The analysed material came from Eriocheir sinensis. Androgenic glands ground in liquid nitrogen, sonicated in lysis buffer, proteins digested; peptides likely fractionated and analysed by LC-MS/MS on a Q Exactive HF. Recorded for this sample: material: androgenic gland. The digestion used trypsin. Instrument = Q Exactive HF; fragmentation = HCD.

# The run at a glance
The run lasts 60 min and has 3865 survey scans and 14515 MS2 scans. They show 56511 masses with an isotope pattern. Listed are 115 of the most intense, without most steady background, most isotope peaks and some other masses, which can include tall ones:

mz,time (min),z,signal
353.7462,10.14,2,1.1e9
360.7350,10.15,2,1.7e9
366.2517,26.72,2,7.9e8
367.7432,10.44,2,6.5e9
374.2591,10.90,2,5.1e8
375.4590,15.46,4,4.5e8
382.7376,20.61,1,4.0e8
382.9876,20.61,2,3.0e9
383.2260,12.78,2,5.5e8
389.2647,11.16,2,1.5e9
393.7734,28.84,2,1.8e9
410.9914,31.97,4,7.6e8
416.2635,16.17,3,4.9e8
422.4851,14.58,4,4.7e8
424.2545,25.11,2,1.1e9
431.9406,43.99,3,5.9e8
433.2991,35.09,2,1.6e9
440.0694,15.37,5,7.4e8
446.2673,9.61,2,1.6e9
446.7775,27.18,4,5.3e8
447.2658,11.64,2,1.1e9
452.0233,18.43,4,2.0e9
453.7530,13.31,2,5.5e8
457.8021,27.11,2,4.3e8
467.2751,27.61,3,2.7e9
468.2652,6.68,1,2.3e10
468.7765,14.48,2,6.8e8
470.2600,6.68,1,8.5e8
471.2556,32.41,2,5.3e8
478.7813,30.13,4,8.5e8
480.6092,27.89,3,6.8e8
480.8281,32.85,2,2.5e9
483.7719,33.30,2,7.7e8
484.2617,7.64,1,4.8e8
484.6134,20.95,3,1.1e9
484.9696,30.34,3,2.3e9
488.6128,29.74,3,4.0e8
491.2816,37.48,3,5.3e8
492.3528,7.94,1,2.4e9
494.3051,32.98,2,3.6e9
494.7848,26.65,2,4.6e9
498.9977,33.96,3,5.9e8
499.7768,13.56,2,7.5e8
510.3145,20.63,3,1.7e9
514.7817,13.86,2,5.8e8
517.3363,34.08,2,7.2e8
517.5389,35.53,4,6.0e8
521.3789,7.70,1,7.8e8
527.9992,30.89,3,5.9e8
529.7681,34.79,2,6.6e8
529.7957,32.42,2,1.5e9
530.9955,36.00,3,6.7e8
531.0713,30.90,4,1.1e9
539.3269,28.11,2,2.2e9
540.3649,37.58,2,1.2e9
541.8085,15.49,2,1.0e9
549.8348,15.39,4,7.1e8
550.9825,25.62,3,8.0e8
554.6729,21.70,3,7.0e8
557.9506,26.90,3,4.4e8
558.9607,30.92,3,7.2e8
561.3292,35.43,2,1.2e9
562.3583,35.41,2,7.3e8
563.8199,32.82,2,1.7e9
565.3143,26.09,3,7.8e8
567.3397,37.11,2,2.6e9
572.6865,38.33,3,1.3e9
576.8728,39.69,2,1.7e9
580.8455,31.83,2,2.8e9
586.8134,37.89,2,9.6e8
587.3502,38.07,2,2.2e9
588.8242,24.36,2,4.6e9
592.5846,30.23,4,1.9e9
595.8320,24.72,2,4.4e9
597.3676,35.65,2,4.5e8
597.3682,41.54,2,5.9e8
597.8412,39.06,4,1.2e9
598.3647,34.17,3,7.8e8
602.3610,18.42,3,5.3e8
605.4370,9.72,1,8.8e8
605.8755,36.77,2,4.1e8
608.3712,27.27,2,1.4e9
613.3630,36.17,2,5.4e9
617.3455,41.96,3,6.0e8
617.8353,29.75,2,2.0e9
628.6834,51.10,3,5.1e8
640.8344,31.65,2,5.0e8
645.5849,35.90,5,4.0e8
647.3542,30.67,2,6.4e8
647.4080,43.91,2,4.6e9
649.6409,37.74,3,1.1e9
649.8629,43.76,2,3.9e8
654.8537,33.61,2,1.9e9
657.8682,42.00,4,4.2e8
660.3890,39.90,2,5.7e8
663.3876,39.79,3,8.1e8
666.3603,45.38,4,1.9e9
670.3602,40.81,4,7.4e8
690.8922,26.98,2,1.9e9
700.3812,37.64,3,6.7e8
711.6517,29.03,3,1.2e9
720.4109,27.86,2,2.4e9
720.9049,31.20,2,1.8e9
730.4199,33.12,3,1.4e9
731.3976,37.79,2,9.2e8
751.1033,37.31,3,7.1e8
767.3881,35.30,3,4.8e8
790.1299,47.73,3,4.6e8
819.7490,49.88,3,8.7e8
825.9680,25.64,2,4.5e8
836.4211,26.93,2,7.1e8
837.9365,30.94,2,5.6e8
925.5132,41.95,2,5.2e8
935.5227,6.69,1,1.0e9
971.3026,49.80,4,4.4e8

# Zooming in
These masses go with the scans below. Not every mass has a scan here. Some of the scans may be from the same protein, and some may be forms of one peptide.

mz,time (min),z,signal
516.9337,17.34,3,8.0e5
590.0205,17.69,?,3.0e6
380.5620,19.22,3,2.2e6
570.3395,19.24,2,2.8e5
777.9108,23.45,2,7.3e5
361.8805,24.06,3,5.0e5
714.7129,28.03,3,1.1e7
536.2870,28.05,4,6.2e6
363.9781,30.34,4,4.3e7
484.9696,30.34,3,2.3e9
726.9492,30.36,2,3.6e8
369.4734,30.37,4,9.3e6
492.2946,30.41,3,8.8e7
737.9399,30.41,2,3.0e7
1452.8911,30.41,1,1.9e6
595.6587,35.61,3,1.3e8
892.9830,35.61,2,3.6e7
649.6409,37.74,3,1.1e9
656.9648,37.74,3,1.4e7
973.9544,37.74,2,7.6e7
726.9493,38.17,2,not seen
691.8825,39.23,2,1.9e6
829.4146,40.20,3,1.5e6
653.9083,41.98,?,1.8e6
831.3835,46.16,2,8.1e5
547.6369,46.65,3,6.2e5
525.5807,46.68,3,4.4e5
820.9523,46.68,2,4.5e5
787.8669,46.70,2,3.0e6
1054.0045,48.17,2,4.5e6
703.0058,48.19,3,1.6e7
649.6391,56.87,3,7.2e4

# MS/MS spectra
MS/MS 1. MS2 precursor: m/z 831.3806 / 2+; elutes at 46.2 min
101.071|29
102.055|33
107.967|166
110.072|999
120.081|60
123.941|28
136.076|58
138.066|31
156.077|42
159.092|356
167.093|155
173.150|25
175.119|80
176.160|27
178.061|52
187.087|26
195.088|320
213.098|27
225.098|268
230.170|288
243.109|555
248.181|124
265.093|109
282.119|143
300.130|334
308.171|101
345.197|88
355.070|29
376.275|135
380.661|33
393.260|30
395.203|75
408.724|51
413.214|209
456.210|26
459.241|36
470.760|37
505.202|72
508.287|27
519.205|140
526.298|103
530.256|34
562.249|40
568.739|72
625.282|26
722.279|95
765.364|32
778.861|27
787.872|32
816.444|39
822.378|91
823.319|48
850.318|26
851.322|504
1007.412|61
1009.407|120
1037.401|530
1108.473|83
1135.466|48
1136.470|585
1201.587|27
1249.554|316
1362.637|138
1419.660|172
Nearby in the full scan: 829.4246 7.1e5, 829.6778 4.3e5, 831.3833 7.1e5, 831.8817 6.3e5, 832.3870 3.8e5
Candidate peptides:
1. [+229.1629]-DC[+57.0215]GC[+57.0215]EWVILGHS	secure
Peak labels: imm. E (102.055), imm. H (110.072), imm. W (159.092), int(GH-CO) (167.093), int(GH) (195.088), y2-H2O (225.098), tag ion (230.170), y2 (243.109), y3-H2O (282.119), y3 (300.130), int(LGH) (308.171), b1 (345.197), y4-H2O (395.203), y4 (413.214), y5-H2O (508.287), y5 (526.298), b3 (562.249), b4 (722.279), b11++ (778.861), p-H2O++ (822.378), b5 (851.322), a6 (1009.407), b6 (1037.401), a7 (1108.473), b7 (1136.470), b8 (1249.554), b9 (1362.637), b10 (1419.660)

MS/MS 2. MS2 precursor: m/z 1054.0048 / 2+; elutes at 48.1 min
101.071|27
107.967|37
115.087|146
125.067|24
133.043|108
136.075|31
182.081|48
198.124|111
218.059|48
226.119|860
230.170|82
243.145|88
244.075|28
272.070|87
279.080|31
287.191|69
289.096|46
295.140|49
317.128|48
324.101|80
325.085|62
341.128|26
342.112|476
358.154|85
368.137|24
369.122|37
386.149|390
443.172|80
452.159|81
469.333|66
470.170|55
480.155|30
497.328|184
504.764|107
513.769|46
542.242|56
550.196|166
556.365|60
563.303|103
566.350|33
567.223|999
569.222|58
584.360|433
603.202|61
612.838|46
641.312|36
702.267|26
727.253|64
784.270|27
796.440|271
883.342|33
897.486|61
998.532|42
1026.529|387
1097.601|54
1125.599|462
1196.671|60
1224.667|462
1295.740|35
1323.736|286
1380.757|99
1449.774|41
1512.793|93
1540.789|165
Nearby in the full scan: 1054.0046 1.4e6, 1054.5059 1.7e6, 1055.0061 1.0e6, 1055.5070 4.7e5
Candidate peptides:
1. [+229.1629]-GPLSPDTEVVVGC[+57.0215]PQC[+57.0215]Y	secure
Peak labels: imm. Q (101.071), imm. C(cam) (133.043), imm. Y (136.075), y1 (182.081), int(PQ-CO) (198.124), int(GC[+57.0215]) (218.059), int(PQ) (226.119), tag ion (230.170), b1 (287.191), int(QC[+57.0215]) (289.096), int(VGC[+57.0215]) (317.128), y2-H2O (324.101), y2 (342.112), int(C[+57.0215]PQ) (386.149), int(GC[+57.0215]PQ) (443.172), y3-H2O (452.159), a3 (469.333), y3 (470.170), b3 (497.328), int(PDTEV) (542.242), y4-NH3 (550.196), a4 (556.365), b4-H2O (566.350), y4 (567.223), b4 (584.360), int(PDTEVV) (641.312), y5 (727.253), y6 (784.270), b6 (796.440), y7 (883.342), b7 (897.486), a8 (998.532), b8 (1026.529), a9 (1097.601), b9 (1125.599), a10 (1196.671), b10 (1224.667), a11 (1295.740), b11 (1323.736), b12 (1380.757), a13 (1512.793), b13 (1540.789)

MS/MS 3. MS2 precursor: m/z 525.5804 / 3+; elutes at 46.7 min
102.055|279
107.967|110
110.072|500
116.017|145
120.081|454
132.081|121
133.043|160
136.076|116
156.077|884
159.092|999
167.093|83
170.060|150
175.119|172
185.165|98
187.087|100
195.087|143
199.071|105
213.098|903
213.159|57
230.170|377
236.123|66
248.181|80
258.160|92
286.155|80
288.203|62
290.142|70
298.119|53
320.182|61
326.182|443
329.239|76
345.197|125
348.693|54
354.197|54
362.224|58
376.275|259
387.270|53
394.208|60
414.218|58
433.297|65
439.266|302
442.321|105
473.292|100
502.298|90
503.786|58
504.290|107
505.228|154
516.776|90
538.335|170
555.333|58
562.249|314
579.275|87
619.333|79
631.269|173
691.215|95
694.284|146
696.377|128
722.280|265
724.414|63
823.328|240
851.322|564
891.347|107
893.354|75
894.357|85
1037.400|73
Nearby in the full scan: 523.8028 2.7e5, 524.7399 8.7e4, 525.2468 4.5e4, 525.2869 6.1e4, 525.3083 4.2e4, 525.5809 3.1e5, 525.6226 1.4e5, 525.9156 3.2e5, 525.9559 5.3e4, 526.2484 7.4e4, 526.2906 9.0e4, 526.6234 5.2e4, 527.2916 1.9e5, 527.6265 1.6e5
Compared with scan 1, this peptide measures about 87.03 Da lighter. Recurring here: scan 1's b1, b3, b4, b5 and b6. Shifted by that mass: that scan's y2 to 156.077 (y1 here), y3 to 213.098 (y2 here), y4 to 326.182 (y3 here), y5 to 439.266 (y4 here).
Candidate peptides:
1. [+229.1629]-DC[+57.0215]GC[+57.0215]EWVILGH	secure
Peak labels: imm. E (102.055), imm. H (110.072), imm. C(cam) (133.043), y1 (156.077), imm. W (159.092), int(VI-CO) (185.165), y2-H2O (195.087), y2 (213.098), int(VI) (213.159), tag ion (230.170), int(WV-CO) (258.160), int(WV) (286.155), y3 (326.182), b1 (345.197), y4 (439.266), b2 (505.228), y5 (538.335), b3 (562.249), a4 (694.284), b4 (722.280), y6 (724.414), a5 (823.328), b5 (851.322), b6 (1037.400)

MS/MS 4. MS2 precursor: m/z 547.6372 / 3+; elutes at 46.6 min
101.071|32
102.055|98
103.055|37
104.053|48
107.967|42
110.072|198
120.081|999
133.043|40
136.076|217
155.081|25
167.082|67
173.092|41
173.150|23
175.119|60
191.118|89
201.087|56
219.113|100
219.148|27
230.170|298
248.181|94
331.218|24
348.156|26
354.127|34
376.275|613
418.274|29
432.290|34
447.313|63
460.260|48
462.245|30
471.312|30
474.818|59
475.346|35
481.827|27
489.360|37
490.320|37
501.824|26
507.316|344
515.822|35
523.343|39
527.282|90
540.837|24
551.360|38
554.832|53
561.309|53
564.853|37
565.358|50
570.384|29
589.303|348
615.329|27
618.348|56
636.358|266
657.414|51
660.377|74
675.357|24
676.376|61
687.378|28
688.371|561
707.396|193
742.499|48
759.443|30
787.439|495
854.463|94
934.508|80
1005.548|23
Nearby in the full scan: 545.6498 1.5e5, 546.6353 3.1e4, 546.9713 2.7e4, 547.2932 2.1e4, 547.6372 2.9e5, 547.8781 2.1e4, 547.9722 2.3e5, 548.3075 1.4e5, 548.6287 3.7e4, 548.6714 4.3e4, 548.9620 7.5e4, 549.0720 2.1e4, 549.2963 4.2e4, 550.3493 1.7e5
Candidate peptides:
1. [+229.1629]-TEEVVFAQ[+0.9840]MK[+229.1629]	secure
Peak labels: imm. E (102.055), imm. M (104.053), imm. F (120.081), int(AQ[+0.9840]-CO) (173.092), int(FA-CO) (191.118), int(AQ[+0.9840]) (201.087), int(FA) (219.113), tag ion (230.170), b1 (331.218), int(FAQ[+0.9840]) (348.156), y1 (376.275), b2 (460.260), y2 (507.316), a3 (561.309), b3 (589.303), y3-H2O (618.348), y3 (636.358), a4 (660.377), b4 (688.371), y4 (707.396), a5 (759.443), b5 (787.439), y5 (854.463), b6 (934.508), b7 (1005.548)

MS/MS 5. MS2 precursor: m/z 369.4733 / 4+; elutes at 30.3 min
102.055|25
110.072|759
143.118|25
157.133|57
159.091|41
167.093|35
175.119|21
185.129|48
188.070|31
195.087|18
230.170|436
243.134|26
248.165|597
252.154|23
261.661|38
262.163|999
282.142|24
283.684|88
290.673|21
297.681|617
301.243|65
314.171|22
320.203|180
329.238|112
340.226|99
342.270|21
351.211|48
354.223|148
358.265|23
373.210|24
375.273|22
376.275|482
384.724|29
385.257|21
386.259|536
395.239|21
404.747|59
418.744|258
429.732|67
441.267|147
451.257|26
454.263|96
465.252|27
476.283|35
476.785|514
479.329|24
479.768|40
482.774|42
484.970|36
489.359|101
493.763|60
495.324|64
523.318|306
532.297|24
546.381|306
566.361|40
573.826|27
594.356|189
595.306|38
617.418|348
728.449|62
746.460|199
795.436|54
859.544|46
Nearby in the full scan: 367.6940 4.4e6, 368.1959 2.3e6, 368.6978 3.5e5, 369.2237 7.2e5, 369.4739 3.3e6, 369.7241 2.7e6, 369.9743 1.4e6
Candidate peptides:
1. [+229.1629]-VGHALEAGLK[+229.1629] and a sodium ion in place of a proton (+21.982 Da), position not fixed by the fragments	probable
Peak labels: imm. H (110.072), int(AL-CO) (157.133), int(GH-CO) (167.093), int(AL) (185.129), int(GH) (195.087), tag ion (230.170), b3++ (262.163), b4++ (297.681), a1 (301.243), b1 (329.238), b5++ (354.223), a2 (358.265), y1 (376.275), y5++ (384.724), b2 (386.259), b6++ (429.732), y6++ (441.267), b7++ (465.252), y7++ (476.785), y2 (489.359), b8++ (493.763), a3 (495.324), b3 (523.318), y3 (546.381), a4 (566.361), y9++ (573.826), b4 (594.356), y4 (617.418)

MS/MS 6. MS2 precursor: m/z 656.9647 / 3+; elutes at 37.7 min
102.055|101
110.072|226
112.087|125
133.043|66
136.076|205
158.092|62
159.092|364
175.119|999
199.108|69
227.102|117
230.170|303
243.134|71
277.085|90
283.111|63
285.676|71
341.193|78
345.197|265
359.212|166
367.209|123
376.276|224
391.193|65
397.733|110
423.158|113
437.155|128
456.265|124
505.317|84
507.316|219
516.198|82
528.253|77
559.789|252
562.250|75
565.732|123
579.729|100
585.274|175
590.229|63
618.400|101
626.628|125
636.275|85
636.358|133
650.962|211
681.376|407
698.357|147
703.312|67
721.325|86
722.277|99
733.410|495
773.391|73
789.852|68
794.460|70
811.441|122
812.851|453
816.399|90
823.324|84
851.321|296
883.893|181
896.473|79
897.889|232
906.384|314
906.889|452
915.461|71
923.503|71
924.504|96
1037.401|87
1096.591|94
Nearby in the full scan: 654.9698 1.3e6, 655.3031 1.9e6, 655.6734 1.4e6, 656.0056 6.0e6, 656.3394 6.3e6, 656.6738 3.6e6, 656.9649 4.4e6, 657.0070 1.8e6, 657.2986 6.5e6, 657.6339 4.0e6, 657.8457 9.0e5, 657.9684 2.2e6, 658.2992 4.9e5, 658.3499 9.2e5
Candidate peptides: no peptide assigned

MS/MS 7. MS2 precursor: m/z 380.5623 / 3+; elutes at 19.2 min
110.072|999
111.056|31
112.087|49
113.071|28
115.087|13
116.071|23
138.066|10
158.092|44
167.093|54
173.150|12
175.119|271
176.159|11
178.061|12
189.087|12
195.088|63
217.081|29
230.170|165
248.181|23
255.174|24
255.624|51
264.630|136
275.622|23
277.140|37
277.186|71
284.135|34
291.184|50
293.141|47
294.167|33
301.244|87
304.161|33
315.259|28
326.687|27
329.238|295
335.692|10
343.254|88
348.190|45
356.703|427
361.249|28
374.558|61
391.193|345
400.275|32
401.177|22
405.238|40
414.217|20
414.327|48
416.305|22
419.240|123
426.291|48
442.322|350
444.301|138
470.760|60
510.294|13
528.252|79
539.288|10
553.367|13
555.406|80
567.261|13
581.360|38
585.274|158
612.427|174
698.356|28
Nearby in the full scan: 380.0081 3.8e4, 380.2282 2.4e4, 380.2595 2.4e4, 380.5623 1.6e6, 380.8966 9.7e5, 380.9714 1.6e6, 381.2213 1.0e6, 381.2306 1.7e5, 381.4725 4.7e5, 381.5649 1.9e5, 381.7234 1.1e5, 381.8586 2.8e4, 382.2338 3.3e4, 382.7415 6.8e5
Candidate peptides:
1. [+229.1629]-VILGHSER	secure
Peak labels: imm. H (110.072), imm. R-NH3 (112.087), y1-NH3 (158.092), int(GH-CO) (167.093), y1 (175.119), int(SE-CO) (189.087), int(GH) (195.088), int(SE) (217.081), tag ion (230.170), y4-H2O++ (255.624), y4++ (264.630), y5-H2O++ (284.135), y5++ (293.141), a1 (301.244), y2 (304.161), b1 (329.238), p-H2O+++ (374.558), y3 (391.193), a2 (414.327), b2 (442.322), y4 (528.252), b3 (555.406), y5-H2O (567.261), y5 (585.274), b4 (612.427), y6 (698.356)

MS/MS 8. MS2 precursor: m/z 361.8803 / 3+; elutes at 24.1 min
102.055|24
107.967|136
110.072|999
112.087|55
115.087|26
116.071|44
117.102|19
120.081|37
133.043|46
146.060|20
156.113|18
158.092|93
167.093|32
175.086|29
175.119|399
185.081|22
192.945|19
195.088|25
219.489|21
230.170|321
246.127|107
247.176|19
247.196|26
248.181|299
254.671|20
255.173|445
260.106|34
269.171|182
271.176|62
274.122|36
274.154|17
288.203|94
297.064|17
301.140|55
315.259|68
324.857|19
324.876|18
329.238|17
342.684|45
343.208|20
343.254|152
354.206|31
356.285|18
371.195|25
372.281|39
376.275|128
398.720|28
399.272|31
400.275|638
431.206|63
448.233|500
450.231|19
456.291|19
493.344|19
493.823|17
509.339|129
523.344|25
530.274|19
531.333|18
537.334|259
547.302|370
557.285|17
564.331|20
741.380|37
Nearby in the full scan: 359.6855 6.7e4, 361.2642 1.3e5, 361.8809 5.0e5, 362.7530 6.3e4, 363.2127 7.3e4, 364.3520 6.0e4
Candidate peptides:
1. [+229.1629]-LGHSERR	favoured
Peak labels: imm. E (102.055), imm. H (110.072), imm. R-NH3 (112.087), y1-NH3 (158.092), int(GH-CO) (167.093), y1 (175.119), int(GH) (195.088), tag ion (230.170), b3++ (269.171), y4++ (274.154), a1 (315.259), y5++ (342.684), b1 (343.254), y6++ (371.195), a2 (372.281), b2 (400.275), a3 (509.339), y4-NH3 (530.274), b3 (537.334), y4 (547.302), y6 (741.380)

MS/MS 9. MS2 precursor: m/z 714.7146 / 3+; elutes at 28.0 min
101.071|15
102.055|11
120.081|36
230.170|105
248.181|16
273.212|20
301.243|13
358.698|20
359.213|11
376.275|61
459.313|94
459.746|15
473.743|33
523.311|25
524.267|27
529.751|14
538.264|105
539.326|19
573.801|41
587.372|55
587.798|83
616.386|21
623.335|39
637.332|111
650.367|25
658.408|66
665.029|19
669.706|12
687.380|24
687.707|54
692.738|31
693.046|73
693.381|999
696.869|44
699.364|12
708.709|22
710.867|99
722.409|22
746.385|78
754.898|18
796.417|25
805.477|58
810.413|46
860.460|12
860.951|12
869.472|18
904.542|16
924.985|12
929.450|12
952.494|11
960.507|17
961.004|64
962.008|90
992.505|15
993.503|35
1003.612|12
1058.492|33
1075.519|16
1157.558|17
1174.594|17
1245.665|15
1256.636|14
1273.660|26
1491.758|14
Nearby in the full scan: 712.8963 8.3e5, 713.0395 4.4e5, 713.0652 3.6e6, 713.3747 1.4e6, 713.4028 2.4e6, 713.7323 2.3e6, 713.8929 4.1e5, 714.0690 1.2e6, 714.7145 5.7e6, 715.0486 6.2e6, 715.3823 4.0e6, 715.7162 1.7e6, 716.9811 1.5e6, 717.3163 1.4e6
Candidate peptides:
1. [+229.1629]-ESNRTEEVVFAQM[+15.9949]K[+229.1629]	secure
Peak labels: imm. Q (101.071), imm. E (102.055), imm. F (120.081), tag ion (230.170), b4++ (358.698), b1 (359.213), y1 (376.275), y2-CH4SO (459.313), b6++ (473.743), y2 (523.311), b7-NH3++ (529.751), b7++ (538.264), y3-CH4SO (587.372), b8++ (587.798), b9++ (637.332), y4-CH4SO (658.408), p-CH4SO+++ (693.381), b4-NH3 (699.364), p-H2O+++ (708.709), b10++ (710.867), y4 (722.409), b11++ (746.385), y5-CH4SO (805.477), b12++ (810.413), y5 (869.472), y6-CH4SO (904.542), b6-NH3 (929.450), y7-CH4SO (1003.612), b7-NH3 (1058.492), b7 (1075.519), b8-NH3 (1157.558), b8 (1174.594), a9 (1245.665), b9-NH3 (1256.636), b9 (1273.660), b11 (1491.758)

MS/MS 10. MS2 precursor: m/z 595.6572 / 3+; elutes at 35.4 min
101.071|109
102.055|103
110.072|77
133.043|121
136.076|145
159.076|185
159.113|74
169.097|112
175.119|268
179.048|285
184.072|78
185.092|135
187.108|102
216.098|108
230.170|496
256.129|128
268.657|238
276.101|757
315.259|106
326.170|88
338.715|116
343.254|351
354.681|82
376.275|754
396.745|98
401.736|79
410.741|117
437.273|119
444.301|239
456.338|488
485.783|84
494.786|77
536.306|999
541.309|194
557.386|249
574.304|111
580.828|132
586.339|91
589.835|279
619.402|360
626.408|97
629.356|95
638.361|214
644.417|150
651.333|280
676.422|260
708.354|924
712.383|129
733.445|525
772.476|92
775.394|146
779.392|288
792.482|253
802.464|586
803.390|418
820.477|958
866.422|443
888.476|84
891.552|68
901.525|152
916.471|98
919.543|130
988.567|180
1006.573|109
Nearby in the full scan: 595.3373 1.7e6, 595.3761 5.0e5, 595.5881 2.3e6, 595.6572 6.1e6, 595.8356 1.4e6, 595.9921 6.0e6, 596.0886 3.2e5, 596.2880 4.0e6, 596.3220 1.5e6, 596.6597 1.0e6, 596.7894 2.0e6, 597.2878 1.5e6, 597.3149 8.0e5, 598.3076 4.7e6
Candidate peptides:
1. [+229.1629]-IIYGGSVSAGN[+0.9840]C[+57.0215]K[+229.1629]	secure
Peak labels: imm. C(cam) (133.043), imm. Y (136.076), int(SA) (159.076), int(SV-CO) (159.113), int(SV-H2O) (169.097), int(SV) (187.108), int(SAG) (216.098), tag ion (230.170), y2++ (268.657), a1 (315.259), y3++ (326.170), b1 (343.254), y4++ (354.681), y1 (376.275), b2 (456.338), y2 (536.306), b3 (619.402), y3 (651.333), b4 (676.422), y4 (708.354), b5 (733.445), y5 (779.392), a6 (792.482), b6-H2O (802.464), b6 (820.477), y6 (866.422), a7 (891.552), b7 (919.543), b8-H2O (988.567), b8 (1006.573)

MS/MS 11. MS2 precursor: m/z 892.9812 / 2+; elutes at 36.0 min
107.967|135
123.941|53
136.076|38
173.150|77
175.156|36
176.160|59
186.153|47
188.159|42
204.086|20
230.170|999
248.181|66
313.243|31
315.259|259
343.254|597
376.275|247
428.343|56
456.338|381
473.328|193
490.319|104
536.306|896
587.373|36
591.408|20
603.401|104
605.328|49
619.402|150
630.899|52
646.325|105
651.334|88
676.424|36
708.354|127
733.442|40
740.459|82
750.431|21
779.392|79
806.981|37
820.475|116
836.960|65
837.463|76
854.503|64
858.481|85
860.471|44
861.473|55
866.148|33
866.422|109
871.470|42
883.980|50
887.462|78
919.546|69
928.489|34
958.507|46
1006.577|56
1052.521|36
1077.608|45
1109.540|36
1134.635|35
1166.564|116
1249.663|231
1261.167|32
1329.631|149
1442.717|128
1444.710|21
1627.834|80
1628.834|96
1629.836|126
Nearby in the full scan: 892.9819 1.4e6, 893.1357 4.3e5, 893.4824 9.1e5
The same neutral mass as scan 10, at another charge. Recurring here: scan 10's b7, b8, y1, y2, y3, y4, y5 and y6.
Candidate peptides:
1. [+229.1629]-IIYGGSVSAGN[+0.9840]C[+57.0215]K[+229.1629]	secure
Peak labels: imm. Y (136.076), tag ion (230.170), a1 (315.259), b1 (343.254), y1 (376.275), a2 (428.343), b2 (456.338), y2 (536.306), a3 (591.408), b3 (619.402), y3 (651.334), b4 (676.424), y4 (708.354), b5 (733.442), y5 (779.392), b6 (820.475), y6 (866.422), p-H2O++ (883.980), b7 (919.546), b8 (1006.577), y8 (1052.521), b9 (1077.608), y9 (1109.540), b10 (1134.635), y10 (1166.564), b11 (1249.663), y11 (1329.631), y12 (1442.717)

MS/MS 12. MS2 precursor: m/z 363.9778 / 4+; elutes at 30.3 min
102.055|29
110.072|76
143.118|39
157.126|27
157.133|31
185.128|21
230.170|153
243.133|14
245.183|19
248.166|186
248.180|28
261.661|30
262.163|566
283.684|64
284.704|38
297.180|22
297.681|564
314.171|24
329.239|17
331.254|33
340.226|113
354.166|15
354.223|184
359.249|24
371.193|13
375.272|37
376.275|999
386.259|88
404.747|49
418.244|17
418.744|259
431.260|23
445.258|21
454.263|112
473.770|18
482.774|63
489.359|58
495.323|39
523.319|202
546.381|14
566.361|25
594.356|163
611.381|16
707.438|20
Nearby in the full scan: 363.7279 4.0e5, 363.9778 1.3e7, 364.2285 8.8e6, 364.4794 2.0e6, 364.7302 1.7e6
Compared with scan 5, this peptide measures about 21.98 Da lighter. The peaks in common include that scan's b3, b3++, b4, b4++, b5++, y1, y2 and y3. Shifted by that mass, divided by the ion's charge: scan 5's b6++ to 418.744, b7++ to 454.263, b8++ to 482.774.
Candidate peptides:
1. [+229.1629]-VGHALEAGLK[+229.1629]	secure
Peak labels: imm. E (102.055), imm. H (110.072), int(AL-CO) (157.133), int(AL) (185.128), tag ion (230.170), int(LE) (243.133), y2++ (245.183), b3++ (262.163), b4++ (297.681), int(ALE) (314.171), b1 (329.239), b5++ (354.223), y1-NH3 (359.249), int(LEAG) (371.193), y1 (376.275), b2 (386.259), b6++ (418.744), b7-H2O++ (445.258), b7++ (454.263), b8-H2O++ (473.770), b8++ (482.774), y2 (489.359), a3 (495.323), b3 (523.319), y3 (546.381), a4 (566.361), b4 (594.356), b5 (707.438)

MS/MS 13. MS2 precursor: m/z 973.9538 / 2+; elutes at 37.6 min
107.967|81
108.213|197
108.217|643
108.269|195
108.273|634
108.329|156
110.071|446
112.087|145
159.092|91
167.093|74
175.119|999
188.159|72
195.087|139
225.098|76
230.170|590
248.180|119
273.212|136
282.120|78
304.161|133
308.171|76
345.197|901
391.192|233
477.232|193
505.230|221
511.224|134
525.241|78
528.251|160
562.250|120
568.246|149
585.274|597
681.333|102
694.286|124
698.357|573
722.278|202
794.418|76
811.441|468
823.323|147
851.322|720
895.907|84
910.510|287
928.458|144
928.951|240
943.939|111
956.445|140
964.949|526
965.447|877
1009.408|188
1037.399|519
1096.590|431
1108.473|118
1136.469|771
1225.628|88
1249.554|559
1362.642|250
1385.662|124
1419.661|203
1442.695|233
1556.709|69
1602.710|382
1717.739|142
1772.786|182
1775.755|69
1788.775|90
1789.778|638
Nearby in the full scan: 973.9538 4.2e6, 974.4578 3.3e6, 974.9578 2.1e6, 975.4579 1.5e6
Compared with scan 1, this peptide measures about 285.15 Da heavier. Recurring here: scan 1's b3, b4, b5, b6, b7, b8, b9 and b10. Shifted by that mass: that scan's y2 to 528.251 (y4 here), y3 to 585.274 (y5 here), y4 to 698.357 (y6 here), y5 to 811.441 (y7 here).
Candidate peptides:
1. [+229.1629]-DC[+57.0215]GC[+57.0215]EWVILGHSER	secure
Peak labels: imm. H (110.071), imm. R-NH3 (112.087), imm. W (159.092), int(GH-CO) (167.093), y1 (175.119), int(GH) (195.087), int(HS) (225.098), tag ion (230.170), int(GHS) (282.120), y2 (304.161), int(LGH) (308.171), b1 (345.197), y3 (391.192), a2 (477.232), b2 (505.230), y4-NH3 (511.224), y4 (528.251), b3 (562.250), y5-NH3 (568.246), y5 (585.274), y6-NH3 (681.333), a4 (694.286), y6 (698.357), b4 (722.278), y7-NH3 (794.418), y7 (811.441), a5 (823.323), b5 (851.322), y8 (910.510), p-H2O++ (964.949), p-NH3++ (965.447), a6 (1009.408), b6 (1037.399), y9 (1096.590), a7 (1108.473), b7 (1136.469), y10 (1225.628), b8 (1249.554), b9 (1362.642), y11 (1385.662), b10 (1419.661), y12 (1442.695), b11 (1556.709), y13 (1602.710), b13 (1772.786)

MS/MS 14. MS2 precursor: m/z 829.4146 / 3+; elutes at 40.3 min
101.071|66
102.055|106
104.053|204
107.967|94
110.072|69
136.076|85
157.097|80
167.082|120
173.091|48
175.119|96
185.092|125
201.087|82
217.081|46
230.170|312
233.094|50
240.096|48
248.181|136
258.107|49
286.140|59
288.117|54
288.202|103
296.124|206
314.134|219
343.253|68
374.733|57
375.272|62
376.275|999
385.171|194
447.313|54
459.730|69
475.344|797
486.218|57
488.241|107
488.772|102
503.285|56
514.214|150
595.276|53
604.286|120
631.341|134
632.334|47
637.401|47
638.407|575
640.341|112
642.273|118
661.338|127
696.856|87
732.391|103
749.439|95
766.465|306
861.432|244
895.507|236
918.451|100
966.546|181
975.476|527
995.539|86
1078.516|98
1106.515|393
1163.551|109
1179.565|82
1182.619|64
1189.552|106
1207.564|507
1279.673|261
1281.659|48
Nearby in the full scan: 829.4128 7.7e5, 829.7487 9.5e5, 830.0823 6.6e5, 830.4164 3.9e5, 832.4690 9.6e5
Candidate peptides:
1. [+229.1629]-IC[+57.0215]QTEGGMTPSEAEQYVK[+229.1629]	secure
Peak labels: imm. Q (101.071), imm. E (102.055), imm. M (104.053), imm. Y (136.076), int(PS-CO) (157.097), int(PS-H2O) (167.082), int(EA-CO) (173.091), int(PS) (185.092), int(EA) (201.087), int(SE) (217.081), tag ion (230.170), int(MT) (233.094), int(EQ-H2O) (240.096), int(EQ) (258.107), int(TPS) (286.140), int(TEG) (288.117), int(PSE-H2O) (296.124), int(PSE) (314.134), b1 (343.253), y1 (376.275), int(PSEA) (385.171), y2 (475.344), b2 (503.285), int(PSEAE) (514.214), b3 (631.341), y3 (638.407), y9++ (640.341), int(PSEAEQ) (642.273), b4 (732.391), y4-NH3 (749.439), y4 (766.465), b5 (861.432), y5 (895.507), b6 (918.451), y6 (966.546), b7 (975.476), a8 (1078.516), b8 (1106.515), a9 (1179.565), y8 (1182.619), b9-H2O (1189.552), b9 (1207.564), y9 (1279.673)

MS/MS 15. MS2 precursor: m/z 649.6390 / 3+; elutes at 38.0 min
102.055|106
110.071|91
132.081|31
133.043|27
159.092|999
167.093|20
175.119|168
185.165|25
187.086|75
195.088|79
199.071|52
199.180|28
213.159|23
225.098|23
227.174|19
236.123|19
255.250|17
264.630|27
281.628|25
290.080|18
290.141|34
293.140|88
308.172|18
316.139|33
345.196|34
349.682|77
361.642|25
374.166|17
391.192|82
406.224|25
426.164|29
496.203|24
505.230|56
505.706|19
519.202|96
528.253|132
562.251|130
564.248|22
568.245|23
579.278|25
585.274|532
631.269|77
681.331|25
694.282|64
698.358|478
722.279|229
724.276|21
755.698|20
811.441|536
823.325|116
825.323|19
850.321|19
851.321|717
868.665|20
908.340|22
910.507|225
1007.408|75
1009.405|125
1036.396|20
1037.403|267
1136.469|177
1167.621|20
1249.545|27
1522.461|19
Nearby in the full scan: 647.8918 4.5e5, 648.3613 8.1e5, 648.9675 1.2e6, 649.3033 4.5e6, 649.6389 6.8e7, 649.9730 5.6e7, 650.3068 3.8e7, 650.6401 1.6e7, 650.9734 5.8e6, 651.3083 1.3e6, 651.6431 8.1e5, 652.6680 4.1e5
Same neutral mass as scan 13, at another charge and at about the same time. Recurring here: that scan's b8, y1, y3, y4, y5, y6, y7 and y8.
Candidate peptides:
1. [+229.1629]-DC[+57.0215]GC[+57.0215]EWVILGHSER	secure
Peak labels: imm. E (102.055), imm. H (110.071), imm. C(cam) (133.043), imm. W (159.092), int(GH-CO) (167.093), y1 (175.119), int(VI-CO) (185.165), int(GH) (195.088), int(IL-CO) (199.180), int(VI) (213.159), int(HS) (225.098), int(IL) (227.174), y4++ (264.630), int(C[+57.0215]E) (290.080), y5++ (293.140), int(LGH) (308.172), b1 (345.196), y6++ (349.682), y3-NH3 (374.166), y3 (391.192), y7++ (406.224), b2 (505.230), y4 (528.253), b3 (562.251), y5-NH3 (568.245), y5 (585.274), y6-NH3 (681.331), a4 (694.282), y6 (698.358), b4 (722.279), y7 (811.441), a5 (823.325), b5 (851.321), y8 (910.507), a6 (1009.405), b6 (1037.403), b7 (1136.469), b8 (1249.545)

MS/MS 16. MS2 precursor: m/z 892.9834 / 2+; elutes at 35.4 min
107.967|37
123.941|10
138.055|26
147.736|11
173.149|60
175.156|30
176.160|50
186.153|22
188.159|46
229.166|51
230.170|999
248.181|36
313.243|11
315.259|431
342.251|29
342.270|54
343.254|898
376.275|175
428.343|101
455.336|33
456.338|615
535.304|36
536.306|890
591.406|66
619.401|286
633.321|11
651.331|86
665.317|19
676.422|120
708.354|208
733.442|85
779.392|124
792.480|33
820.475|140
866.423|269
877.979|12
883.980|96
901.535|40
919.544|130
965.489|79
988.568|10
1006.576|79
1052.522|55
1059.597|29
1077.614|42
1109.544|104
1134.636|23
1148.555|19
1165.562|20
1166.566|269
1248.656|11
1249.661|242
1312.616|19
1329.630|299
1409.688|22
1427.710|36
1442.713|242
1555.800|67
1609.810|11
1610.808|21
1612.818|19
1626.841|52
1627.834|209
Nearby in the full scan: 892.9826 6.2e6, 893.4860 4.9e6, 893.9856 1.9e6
The same neutral mass as scan 10, at another charge and at about the same time. Shared peaks include scan 10's b7, b8, y1, y2, y3, y4, y5 and y6.
Candidate peptides:
1. [+229.1629]-IIYGGSVSAGN[+0.9840]C[+57.0215]K[+229.1629]	secure
Peak labels: tag ion (230.170), a1 (315.259), b1 (343.254), y1 (376.275), a2 (428.343), b2 (456.338), y2 (536.306), a3 (591.406), b3 (619.401), y3-H2O (633.321), y3 (651.331), y11++ (665.317), b4 (676.422), y4 (708.354), b5 (733.442), y5 (779.392), a6 (792.480), b6 (820.475), y6 (866.423), p-H2O++ (883.980), b7-H2O (901.535), b7 (919.544), y7 (965.489), b8-H2O (988.568), b8 (1006.576), y8 (1052.522), b9-H2O (1059.597), b9 (1077.614), y9 (1109.544), b10 (1134.636), y10-H2O (1148.555), y10 (1166.566), b11 (1249.661), y11 (1329.630), b12 (1409.688), y12 (1442.713)

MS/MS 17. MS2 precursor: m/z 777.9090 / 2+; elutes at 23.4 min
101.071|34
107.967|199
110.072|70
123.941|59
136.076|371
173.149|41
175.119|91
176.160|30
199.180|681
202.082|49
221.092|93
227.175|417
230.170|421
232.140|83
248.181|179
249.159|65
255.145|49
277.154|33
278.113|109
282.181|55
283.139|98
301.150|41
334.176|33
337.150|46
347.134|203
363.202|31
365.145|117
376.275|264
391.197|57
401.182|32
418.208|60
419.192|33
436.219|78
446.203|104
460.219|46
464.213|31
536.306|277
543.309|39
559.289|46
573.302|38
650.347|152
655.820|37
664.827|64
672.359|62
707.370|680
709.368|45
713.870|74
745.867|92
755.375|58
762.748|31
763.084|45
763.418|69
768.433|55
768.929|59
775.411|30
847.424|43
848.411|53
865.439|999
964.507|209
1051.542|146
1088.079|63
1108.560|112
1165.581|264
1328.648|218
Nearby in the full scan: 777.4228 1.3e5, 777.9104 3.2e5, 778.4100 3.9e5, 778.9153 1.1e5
Candidate peptides:
1. IIYGGSVSAGNC[+57.0215]K[+229.1629]	secure
Peak labels: imm. Y (136.076), a2 (199.180), int(GGS) (202.082), int(YG) (221.092), b2 (227.175), tag ion (230.170), int(IY-CO) (249.159), int(IY) (277.154), int(YGG) (278.113), int(GGSV) (301.150), int(IYG) (334.176), int(YGGS) (365.145), y1 (376.275), int(IYGG) (391.197), y2 (536.306), b6-H2O (573.302), y3 (650.347), y11-H2O++ (655.820), y11++ (664.827), y4 (707.370), y6-H2O (847.424), y6-NH3 (848.411), y6 (865.439), y7 (964.507), y8 (1051.542), y9 (1108.560), y10 (1165.581), y11 (1328.648)

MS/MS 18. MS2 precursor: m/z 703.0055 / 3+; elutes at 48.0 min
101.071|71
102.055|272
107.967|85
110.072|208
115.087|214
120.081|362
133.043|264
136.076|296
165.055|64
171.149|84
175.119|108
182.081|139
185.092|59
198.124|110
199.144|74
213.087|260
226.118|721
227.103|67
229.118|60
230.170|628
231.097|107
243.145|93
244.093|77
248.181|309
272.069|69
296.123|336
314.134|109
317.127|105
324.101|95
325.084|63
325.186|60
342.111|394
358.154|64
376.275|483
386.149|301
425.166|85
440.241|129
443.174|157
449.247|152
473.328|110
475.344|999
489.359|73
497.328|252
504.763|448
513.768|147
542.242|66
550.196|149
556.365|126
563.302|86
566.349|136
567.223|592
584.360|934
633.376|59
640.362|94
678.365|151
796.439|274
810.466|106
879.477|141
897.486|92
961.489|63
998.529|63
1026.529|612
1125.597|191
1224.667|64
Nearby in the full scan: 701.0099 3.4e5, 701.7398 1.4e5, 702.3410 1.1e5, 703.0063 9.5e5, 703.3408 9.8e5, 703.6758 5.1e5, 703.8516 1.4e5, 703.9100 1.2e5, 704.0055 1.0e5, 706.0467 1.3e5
Same neutral mass as scan 2, at another charge and at about the same time. The peaks in common include scan 2's b6, b7, b8, b9, b10, y1, y2 and y4.
Candidate peptides:
1. [+229.1629]-GPLSPDTEVVVGC[+57.0215]PQC[+57.0215]Y	secure
Peak labels: imm. Q (101.071), imm. E (102.055), imm. C(cam) (133.043), imm. Y (136.076), y1 (182.081), tag ion (230.170), int(PDT-H2O) (296.123), int(PDT) (314.134), int(VGC[+57.0215]) (317.127), y2-H2O (324.101), y2 (342.111), int(C[+57.0215]PQ) (386.149), int(PDTE) (443.174), b3 (497.328), int(PDTEV) (542.242), y4-NH3 (550.196), a4 (556.365), b4-H2O (566.349), y4 (567.223), b4 (584.360), b6 (796.439), b7-H2O (879.477), b7 (897.486), a8 (998.529), b8 (1026.529), b9 (1125.597), b10 (1224.667)

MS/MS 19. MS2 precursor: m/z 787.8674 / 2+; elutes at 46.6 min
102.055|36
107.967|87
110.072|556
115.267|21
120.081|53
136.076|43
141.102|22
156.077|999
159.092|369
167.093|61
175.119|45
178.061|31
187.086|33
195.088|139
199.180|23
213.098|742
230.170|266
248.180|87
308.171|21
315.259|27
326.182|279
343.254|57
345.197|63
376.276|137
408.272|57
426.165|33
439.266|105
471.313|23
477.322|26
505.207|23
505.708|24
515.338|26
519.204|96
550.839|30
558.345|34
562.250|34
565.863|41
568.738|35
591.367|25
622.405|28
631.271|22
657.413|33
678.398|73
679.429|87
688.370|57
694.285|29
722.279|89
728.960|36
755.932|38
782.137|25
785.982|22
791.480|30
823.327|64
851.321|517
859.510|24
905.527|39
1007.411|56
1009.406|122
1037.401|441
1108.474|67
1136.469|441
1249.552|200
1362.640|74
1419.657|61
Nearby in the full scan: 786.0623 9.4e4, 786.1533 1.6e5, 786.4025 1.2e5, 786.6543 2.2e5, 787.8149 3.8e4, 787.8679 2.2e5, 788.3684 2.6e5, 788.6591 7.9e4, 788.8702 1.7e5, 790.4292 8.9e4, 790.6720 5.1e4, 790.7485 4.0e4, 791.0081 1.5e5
Same neutral mass as scan 3, at another charge and at about the same time. Recurring here: scan 3's b3, b4, b5, b6, y1, y2, y3 and y4.
Candidate peptides:
1. [+229.1629]-DC[+57.0215]GC[+57.0215]EWVILGH	secure
Peak labels: imm. E (102.055), imm. H (110.072), y1 (156.077), imm. W (159.092), y2-H2O (195.088), y2 (213.098), tag ion (230.170), y3-H2O (308.171), y3 (326.182), b1 (345.197), y4 (439.266), b3 (562.250), a4 (694.285), b4 (722.279), a5 (823.327), b5 (851.321), a6 (1009.406), b6 (1037.401), a7 (1108.474), b7 (1136.469), b8 (1249.552), b9 (1362.640), b10 (1419.657)

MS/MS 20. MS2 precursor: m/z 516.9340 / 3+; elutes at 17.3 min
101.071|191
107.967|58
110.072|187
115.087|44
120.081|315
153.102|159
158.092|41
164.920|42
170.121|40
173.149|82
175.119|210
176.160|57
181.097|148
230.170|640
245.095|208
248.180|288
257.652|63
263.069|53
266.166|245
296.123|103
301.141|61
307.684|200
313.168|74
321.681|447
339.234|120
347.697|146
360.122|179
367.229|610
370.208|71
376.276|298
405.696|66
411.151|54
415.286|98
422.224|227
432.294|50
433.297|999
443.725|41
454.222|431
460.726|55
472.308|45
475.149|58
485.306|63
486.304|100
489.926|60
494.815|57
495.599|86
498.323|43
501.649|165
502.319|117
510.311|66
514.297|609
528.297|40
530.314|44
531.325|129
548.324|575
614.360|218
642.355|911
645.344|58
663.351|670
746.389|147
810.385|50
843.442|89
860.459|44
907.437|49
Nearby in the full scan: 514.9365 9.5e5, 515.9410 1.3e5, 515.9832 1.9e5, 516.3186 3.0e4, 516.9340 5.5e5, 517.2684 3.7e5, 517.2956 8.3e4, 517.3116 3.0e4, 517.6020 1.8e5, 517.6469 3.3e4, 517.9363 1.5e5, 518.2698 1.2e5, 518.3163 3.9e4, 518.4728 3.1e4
Candidate peptides:
1. [+229.1629]-HFQPM[+15.9949]DN[+0.9840]GK[+229.1629]	secure
Peak labels: imm. Q (101.071), imm. H (110.072), imm. F (120.081), tag ion (230.170), int(PM[+15.9949]) (245.095), b2++ (257.652), int(M[+15.9949]D) (263.069), b3-NH3++ (313.168), b3++ (321.681), a1 (339.234), int(PM[+15.9949]D) (360.122), b1 (367.229), b4++ (370.208), y1 (376.276), y5++ (405.696), y2-H2O (415.286), y6-CH4SO++ (422.224), y2 (433.297), b5++ (443.725), y6++ (454.222), int(PM[+15.9949]DN[+0.9840]) (475.149), a2 (486.304), p-CH4SO+++ (495.599), b2 (514.297), y3-H2O (530.314), y3 (548.324), a3 (614.360), b3 (642.355), y4-H2O (645.344), y4 (663.351), y5-CH4SO (746.389), y5 (810.385), y6-CH4SO (843.442), y6 (907.437)

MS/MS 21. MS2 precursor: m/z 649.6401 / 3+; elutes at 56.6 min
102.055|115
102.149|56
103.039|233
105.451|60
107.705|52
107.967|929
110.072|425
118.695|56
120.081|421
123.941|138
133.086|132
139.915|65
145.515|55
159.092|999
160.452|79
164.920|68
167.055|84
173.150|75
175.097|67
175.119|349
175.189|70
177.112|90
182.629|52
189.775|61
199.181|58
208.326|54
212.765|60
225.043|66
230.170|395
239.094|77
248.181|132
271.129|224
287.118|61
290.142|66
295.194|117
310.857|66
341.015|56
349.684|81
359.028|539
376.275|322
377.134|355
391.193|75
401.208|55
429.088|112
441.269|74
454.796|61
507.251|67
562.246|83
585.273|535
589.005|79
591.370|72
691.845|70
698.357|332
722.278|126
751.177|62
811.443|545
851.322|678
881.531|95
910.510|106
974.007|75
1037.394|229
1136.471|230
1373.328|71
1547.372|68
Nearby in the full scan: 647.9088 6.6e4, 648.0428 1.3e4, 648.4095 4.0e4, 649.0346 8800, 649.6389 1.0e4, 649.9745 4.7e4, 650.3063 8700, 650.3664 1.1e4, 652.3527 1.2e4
The same precursor as scan 15, but 19 min later. Recurring here: scan 15's b7, y1, y3, y5, y6, y6++, y7 and y8.
Candidate peptides:
1. [+229.1629]-DC[+57.0215]GC[+57.0215]EWVILGHSER	secure
Peak labels: imm. E (102.055), imm. H (110.072), imm. W (159.092), y1 (175.119), tag ion (230.170), y6++ (349.684), y3 (391.193), b3 (562.246), y5 (585.273), y6 (698.357), b4 (722.278), y7 (811.443), b5 (851.322), y8 (910.510), b6 (1037.394), b7 (1136.471)

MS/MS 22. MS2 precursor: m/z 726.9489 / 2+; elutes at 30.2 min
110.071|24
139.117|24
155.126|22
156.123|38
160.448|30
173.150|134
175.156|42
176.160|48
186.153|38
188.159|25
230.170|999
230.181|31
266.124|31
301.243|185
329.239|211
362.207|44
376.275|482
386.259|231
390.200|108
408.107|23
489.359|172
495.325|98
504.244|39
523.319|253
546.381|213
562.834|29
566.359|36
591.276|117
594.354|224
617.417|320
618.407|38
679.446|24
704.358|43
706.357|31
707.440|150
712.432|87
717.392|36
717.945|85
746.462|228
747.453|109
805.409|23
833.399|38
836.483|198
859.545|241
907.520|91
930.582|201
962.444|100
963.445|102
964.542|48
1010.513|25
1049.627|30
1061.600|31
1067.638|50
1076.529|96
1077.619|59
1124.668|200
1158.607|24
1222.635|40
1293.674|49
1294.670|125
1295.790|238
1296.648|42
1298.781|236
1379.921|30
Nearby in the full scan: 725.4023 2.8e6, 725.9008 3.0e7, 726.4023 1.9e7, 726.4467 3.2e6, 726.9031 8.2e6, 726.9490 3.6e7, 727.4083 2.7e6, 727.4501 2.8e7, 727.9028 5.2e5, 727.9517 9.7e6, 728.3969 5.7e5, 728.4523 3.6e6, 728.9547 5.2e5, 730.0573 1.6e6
The same neutral mass as scan 12, at another charge and at about the same time. The peaks in common include scan 12's b1, b2, b3, b4, b5, y1, y2 and y3.
Candidate peptides:
1. [+229.1629]-VGHALEAGLK[+229.1629]	secure
Peak labels: imm. H (110.071), tag ion (230.170), int(GHA) (266.124), a1 (301.243), b1 (329.239), y1 (376.275), b2 (386.259), y2 (489.359), a3 (495.325), b3 (523.319), y3 (546.381), y9++ (562.834), a4 (566.359), b4 (594.354), y4 (617.417), a5 (679.446), b5 (707.440), p-H2O++ (717.945), y5 (746.462), b6 (836.483), y6 (859.545), b7 (907.520), y7 (930.582), b8 (964.542), y8-H2O (1049.627), y8 (1067.638), b9 (1077.619), y9 (1124.668)

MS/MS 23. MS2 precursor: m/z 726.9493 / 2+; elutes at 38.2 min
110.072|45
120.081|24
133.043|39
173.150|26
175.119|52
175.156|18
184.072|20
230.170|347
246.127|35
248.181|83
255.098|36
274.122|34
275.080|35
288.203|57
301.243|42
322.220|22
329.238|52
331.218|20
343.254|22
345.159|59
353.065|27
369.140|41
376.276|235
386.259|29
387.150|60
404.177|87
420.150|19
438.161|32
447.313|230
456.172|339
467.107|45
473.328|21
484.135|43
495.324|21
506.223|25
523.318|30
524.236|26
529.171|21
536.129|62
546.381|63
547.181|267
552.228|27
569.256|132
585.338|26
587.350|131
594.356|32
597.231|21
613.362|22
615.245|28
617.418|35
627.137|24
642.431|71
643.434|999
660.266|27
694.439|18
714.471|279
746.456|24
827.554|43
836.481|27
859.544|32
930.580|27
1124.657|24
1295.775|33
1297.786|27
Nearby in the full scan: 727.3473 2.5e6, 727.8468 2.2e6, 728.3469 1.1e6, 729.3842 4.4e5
The same precursor as scan 22, but 8 min later. Shared peaks include scan 22's b6, y1, y3, y4, y5, y6, y7 and y9.
Candidate peptides:
1. [+229.1629]-VGHALEAGLK[+229.1629]	probable
Peak labels: imm. H (110.072), tag ion (230.170), a1 (301.243), b1 (329.238), y1 (376.276), b2 (386.259), a3 (495.324), b3 (523.318), y3 (546.381), b4 (594.356), y4 (617.418), y5 (746.456), b6 (836.481), y6 (859.544), y7 (930.580), y9 (1124.657)

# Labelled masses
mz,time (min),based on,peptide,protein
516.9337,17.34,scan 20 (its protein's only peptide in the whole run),[+229.1629]-HFQPM[+15.9949]DN[+0.9840]GK[+229.1629],pigr (rests on one peptide)
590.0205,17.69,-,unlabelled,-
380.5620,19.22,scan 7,[+229.1629]-VILGHSER,Triosephosphate isomerase (E2IQA7)
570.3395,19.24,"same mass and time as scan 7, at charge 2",[+229.1629]-VILGHSER,Triosephosphate isomerase (E2IQA7)
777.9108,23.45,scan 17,IIYGGSVSAGNC[+57.0215]K[+229.1629],Triosephosphate isomerase (E2IQA7)
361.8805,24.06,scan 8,[+229.1629]-LGHSERR (uncertain),"Triosephosphate isomerase (E2IQA7), if the peptide is right"
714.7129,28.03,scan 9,[+229.1629]-ESNRTEEVVFAQM[+15.9949]K[+229.1629],Triosephosphate isomerase (E2IQA7)
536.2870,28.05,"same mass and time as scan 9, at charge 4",[+229.1629]-ESNRTEEVVFAQM[+15.9949]K[+229.1629],Triosephosphate isomerase (E2IQA7)
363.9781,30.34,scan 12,[+229.1629]-VGHALEAGLK[+229.1629],Triosephosphate isomerase (E2IQA7)
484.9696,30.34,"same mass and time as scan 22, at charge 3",[+229.1629]-VGHALEAGLK[+229.1629],Triosephosphate isomerase (E2IQA7)
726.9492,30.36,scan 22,[+229.1629]-VGHALEAGLK[+229.1629],Triosephosphate isomerase (E2IQA7)
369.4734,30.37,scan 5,"[+229.1629]-VGHALEAGLK[+229.1629] plus a sodium ion in place of a proton (+21.982 Da), site not determined",Triosephosphate isomerase (E2IQA7)
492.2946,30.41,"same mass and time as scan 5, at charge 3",[+229.1629]-VGHALEAGLK[+229.1629] with a sodium ion in place of a proton (+21.982 Da) (unlocalised),Triosephosphate isomerase (E2IQA7)
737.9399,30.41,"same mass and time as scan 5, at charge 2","[+229.1629]-VGHALEAGLK[+229.1629] and a sodium ion in place of a proton (+21.982 Da), position not fixed by the fragments",Triosephosphate isomerase (E2IQA7)
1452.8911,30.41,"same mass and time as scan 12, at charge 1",[+229.1629]-VGHALEAGLK[+229.1629],Triosephosphate isomerase (E2IQA7)
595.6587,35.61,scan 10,[+229.1629]-IIYGGSVSAGN[+0.9840]C[+57.0215]K[+229.1629],Triosephosphate isomerase (E2IQA7)
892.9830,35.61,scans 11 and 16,[+229.1629]-IIYGGSVSAGN[+0.9840]C[+57.0215]K[+229.1629],Triosephosphate isomerase (E2IQA7)
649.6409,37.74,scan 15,[+229.1629]-DC[+57.0215]GC[+57.0215]EWVILGHSER,Triosephosphate isomerase (E2IQA7)
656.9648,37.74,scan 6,unlabelled,-
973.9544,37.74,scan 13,[+229.1629]-DC[+57.0215]GC[+57.0215]EWVILGHSER,Triosephosphate isomerase (E2IQA7)
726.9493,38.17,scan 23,[+229.1629]-VGHALEAGLK[+229.1629],Triosephosphate isomerase (E2IQA7)
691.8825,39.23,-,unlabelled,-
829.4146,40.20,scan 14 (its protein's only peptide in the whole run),[+229.1629]-IC[+57.0215]QTEGGMTPSEAEQYVK[+229.1629],NADPH--cytochrome P450 reductase (A0A0K2CTD2) (rests on one peptide)
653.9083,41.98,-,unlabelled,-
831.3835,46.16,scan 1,[+229.1629]-DC[+57.0215]GC[+57.0215]EWVILGHS,Triosephosphate isomerase (E2IQA7)
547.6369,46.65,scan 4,[+229.1629]-TEEVVFAQ[+0.9840]MK[+229.1629],Triosephosphate isomerase (E2IQA7)
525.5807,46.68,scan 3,[+229.1629]-DC[+57.0215]GC[+57.0215]EWVILGH,Triosephosphate isomerase (E2IQA7)
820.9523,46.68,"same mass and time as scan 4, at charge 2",[+229.1629]-TEEVVFAQ[+0.9840]MK[+229.1629],Triosephosphate isomerase (E2IQA7)
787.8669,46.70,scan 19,[+229.1629]-DC[+57.0215]GC[+57.0215]EWVILGH,Triosephosphate isomerase (E2IQA7)
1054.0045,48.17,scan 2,[+229.1629]-GPLSPDTEVVVGC[+57.0215]PQC[+57.0215]Y,Triosephosphate isomerase (E2IQA7)
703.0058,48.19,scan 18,[+229.1629]-GPLSPDTEVVVGC[+57.0215]PQC[+57.0215]Y,Triosephosphate isomerase (E2IQA7)
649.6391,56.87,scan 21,[+229.1629]-DC[+57.0215]GC[+57.0215]EWVILGHSER,Triosephosphate isomerase (E2IQA7)

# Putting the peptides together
- Scans 1, 2, 3, 4, 5, 7, 9, 10, 11, 12, 13, 15, 16, 17, 18, 19, 21, 22 and 23: 9 peptides of Triosephosphate isomerase (E2IQA7, Eriocheir sinensis). These scans cover residues 31-47, 85-98, 113-122, 135-148 and 206-218 of its 248 residues. Scan 8 may belong here too.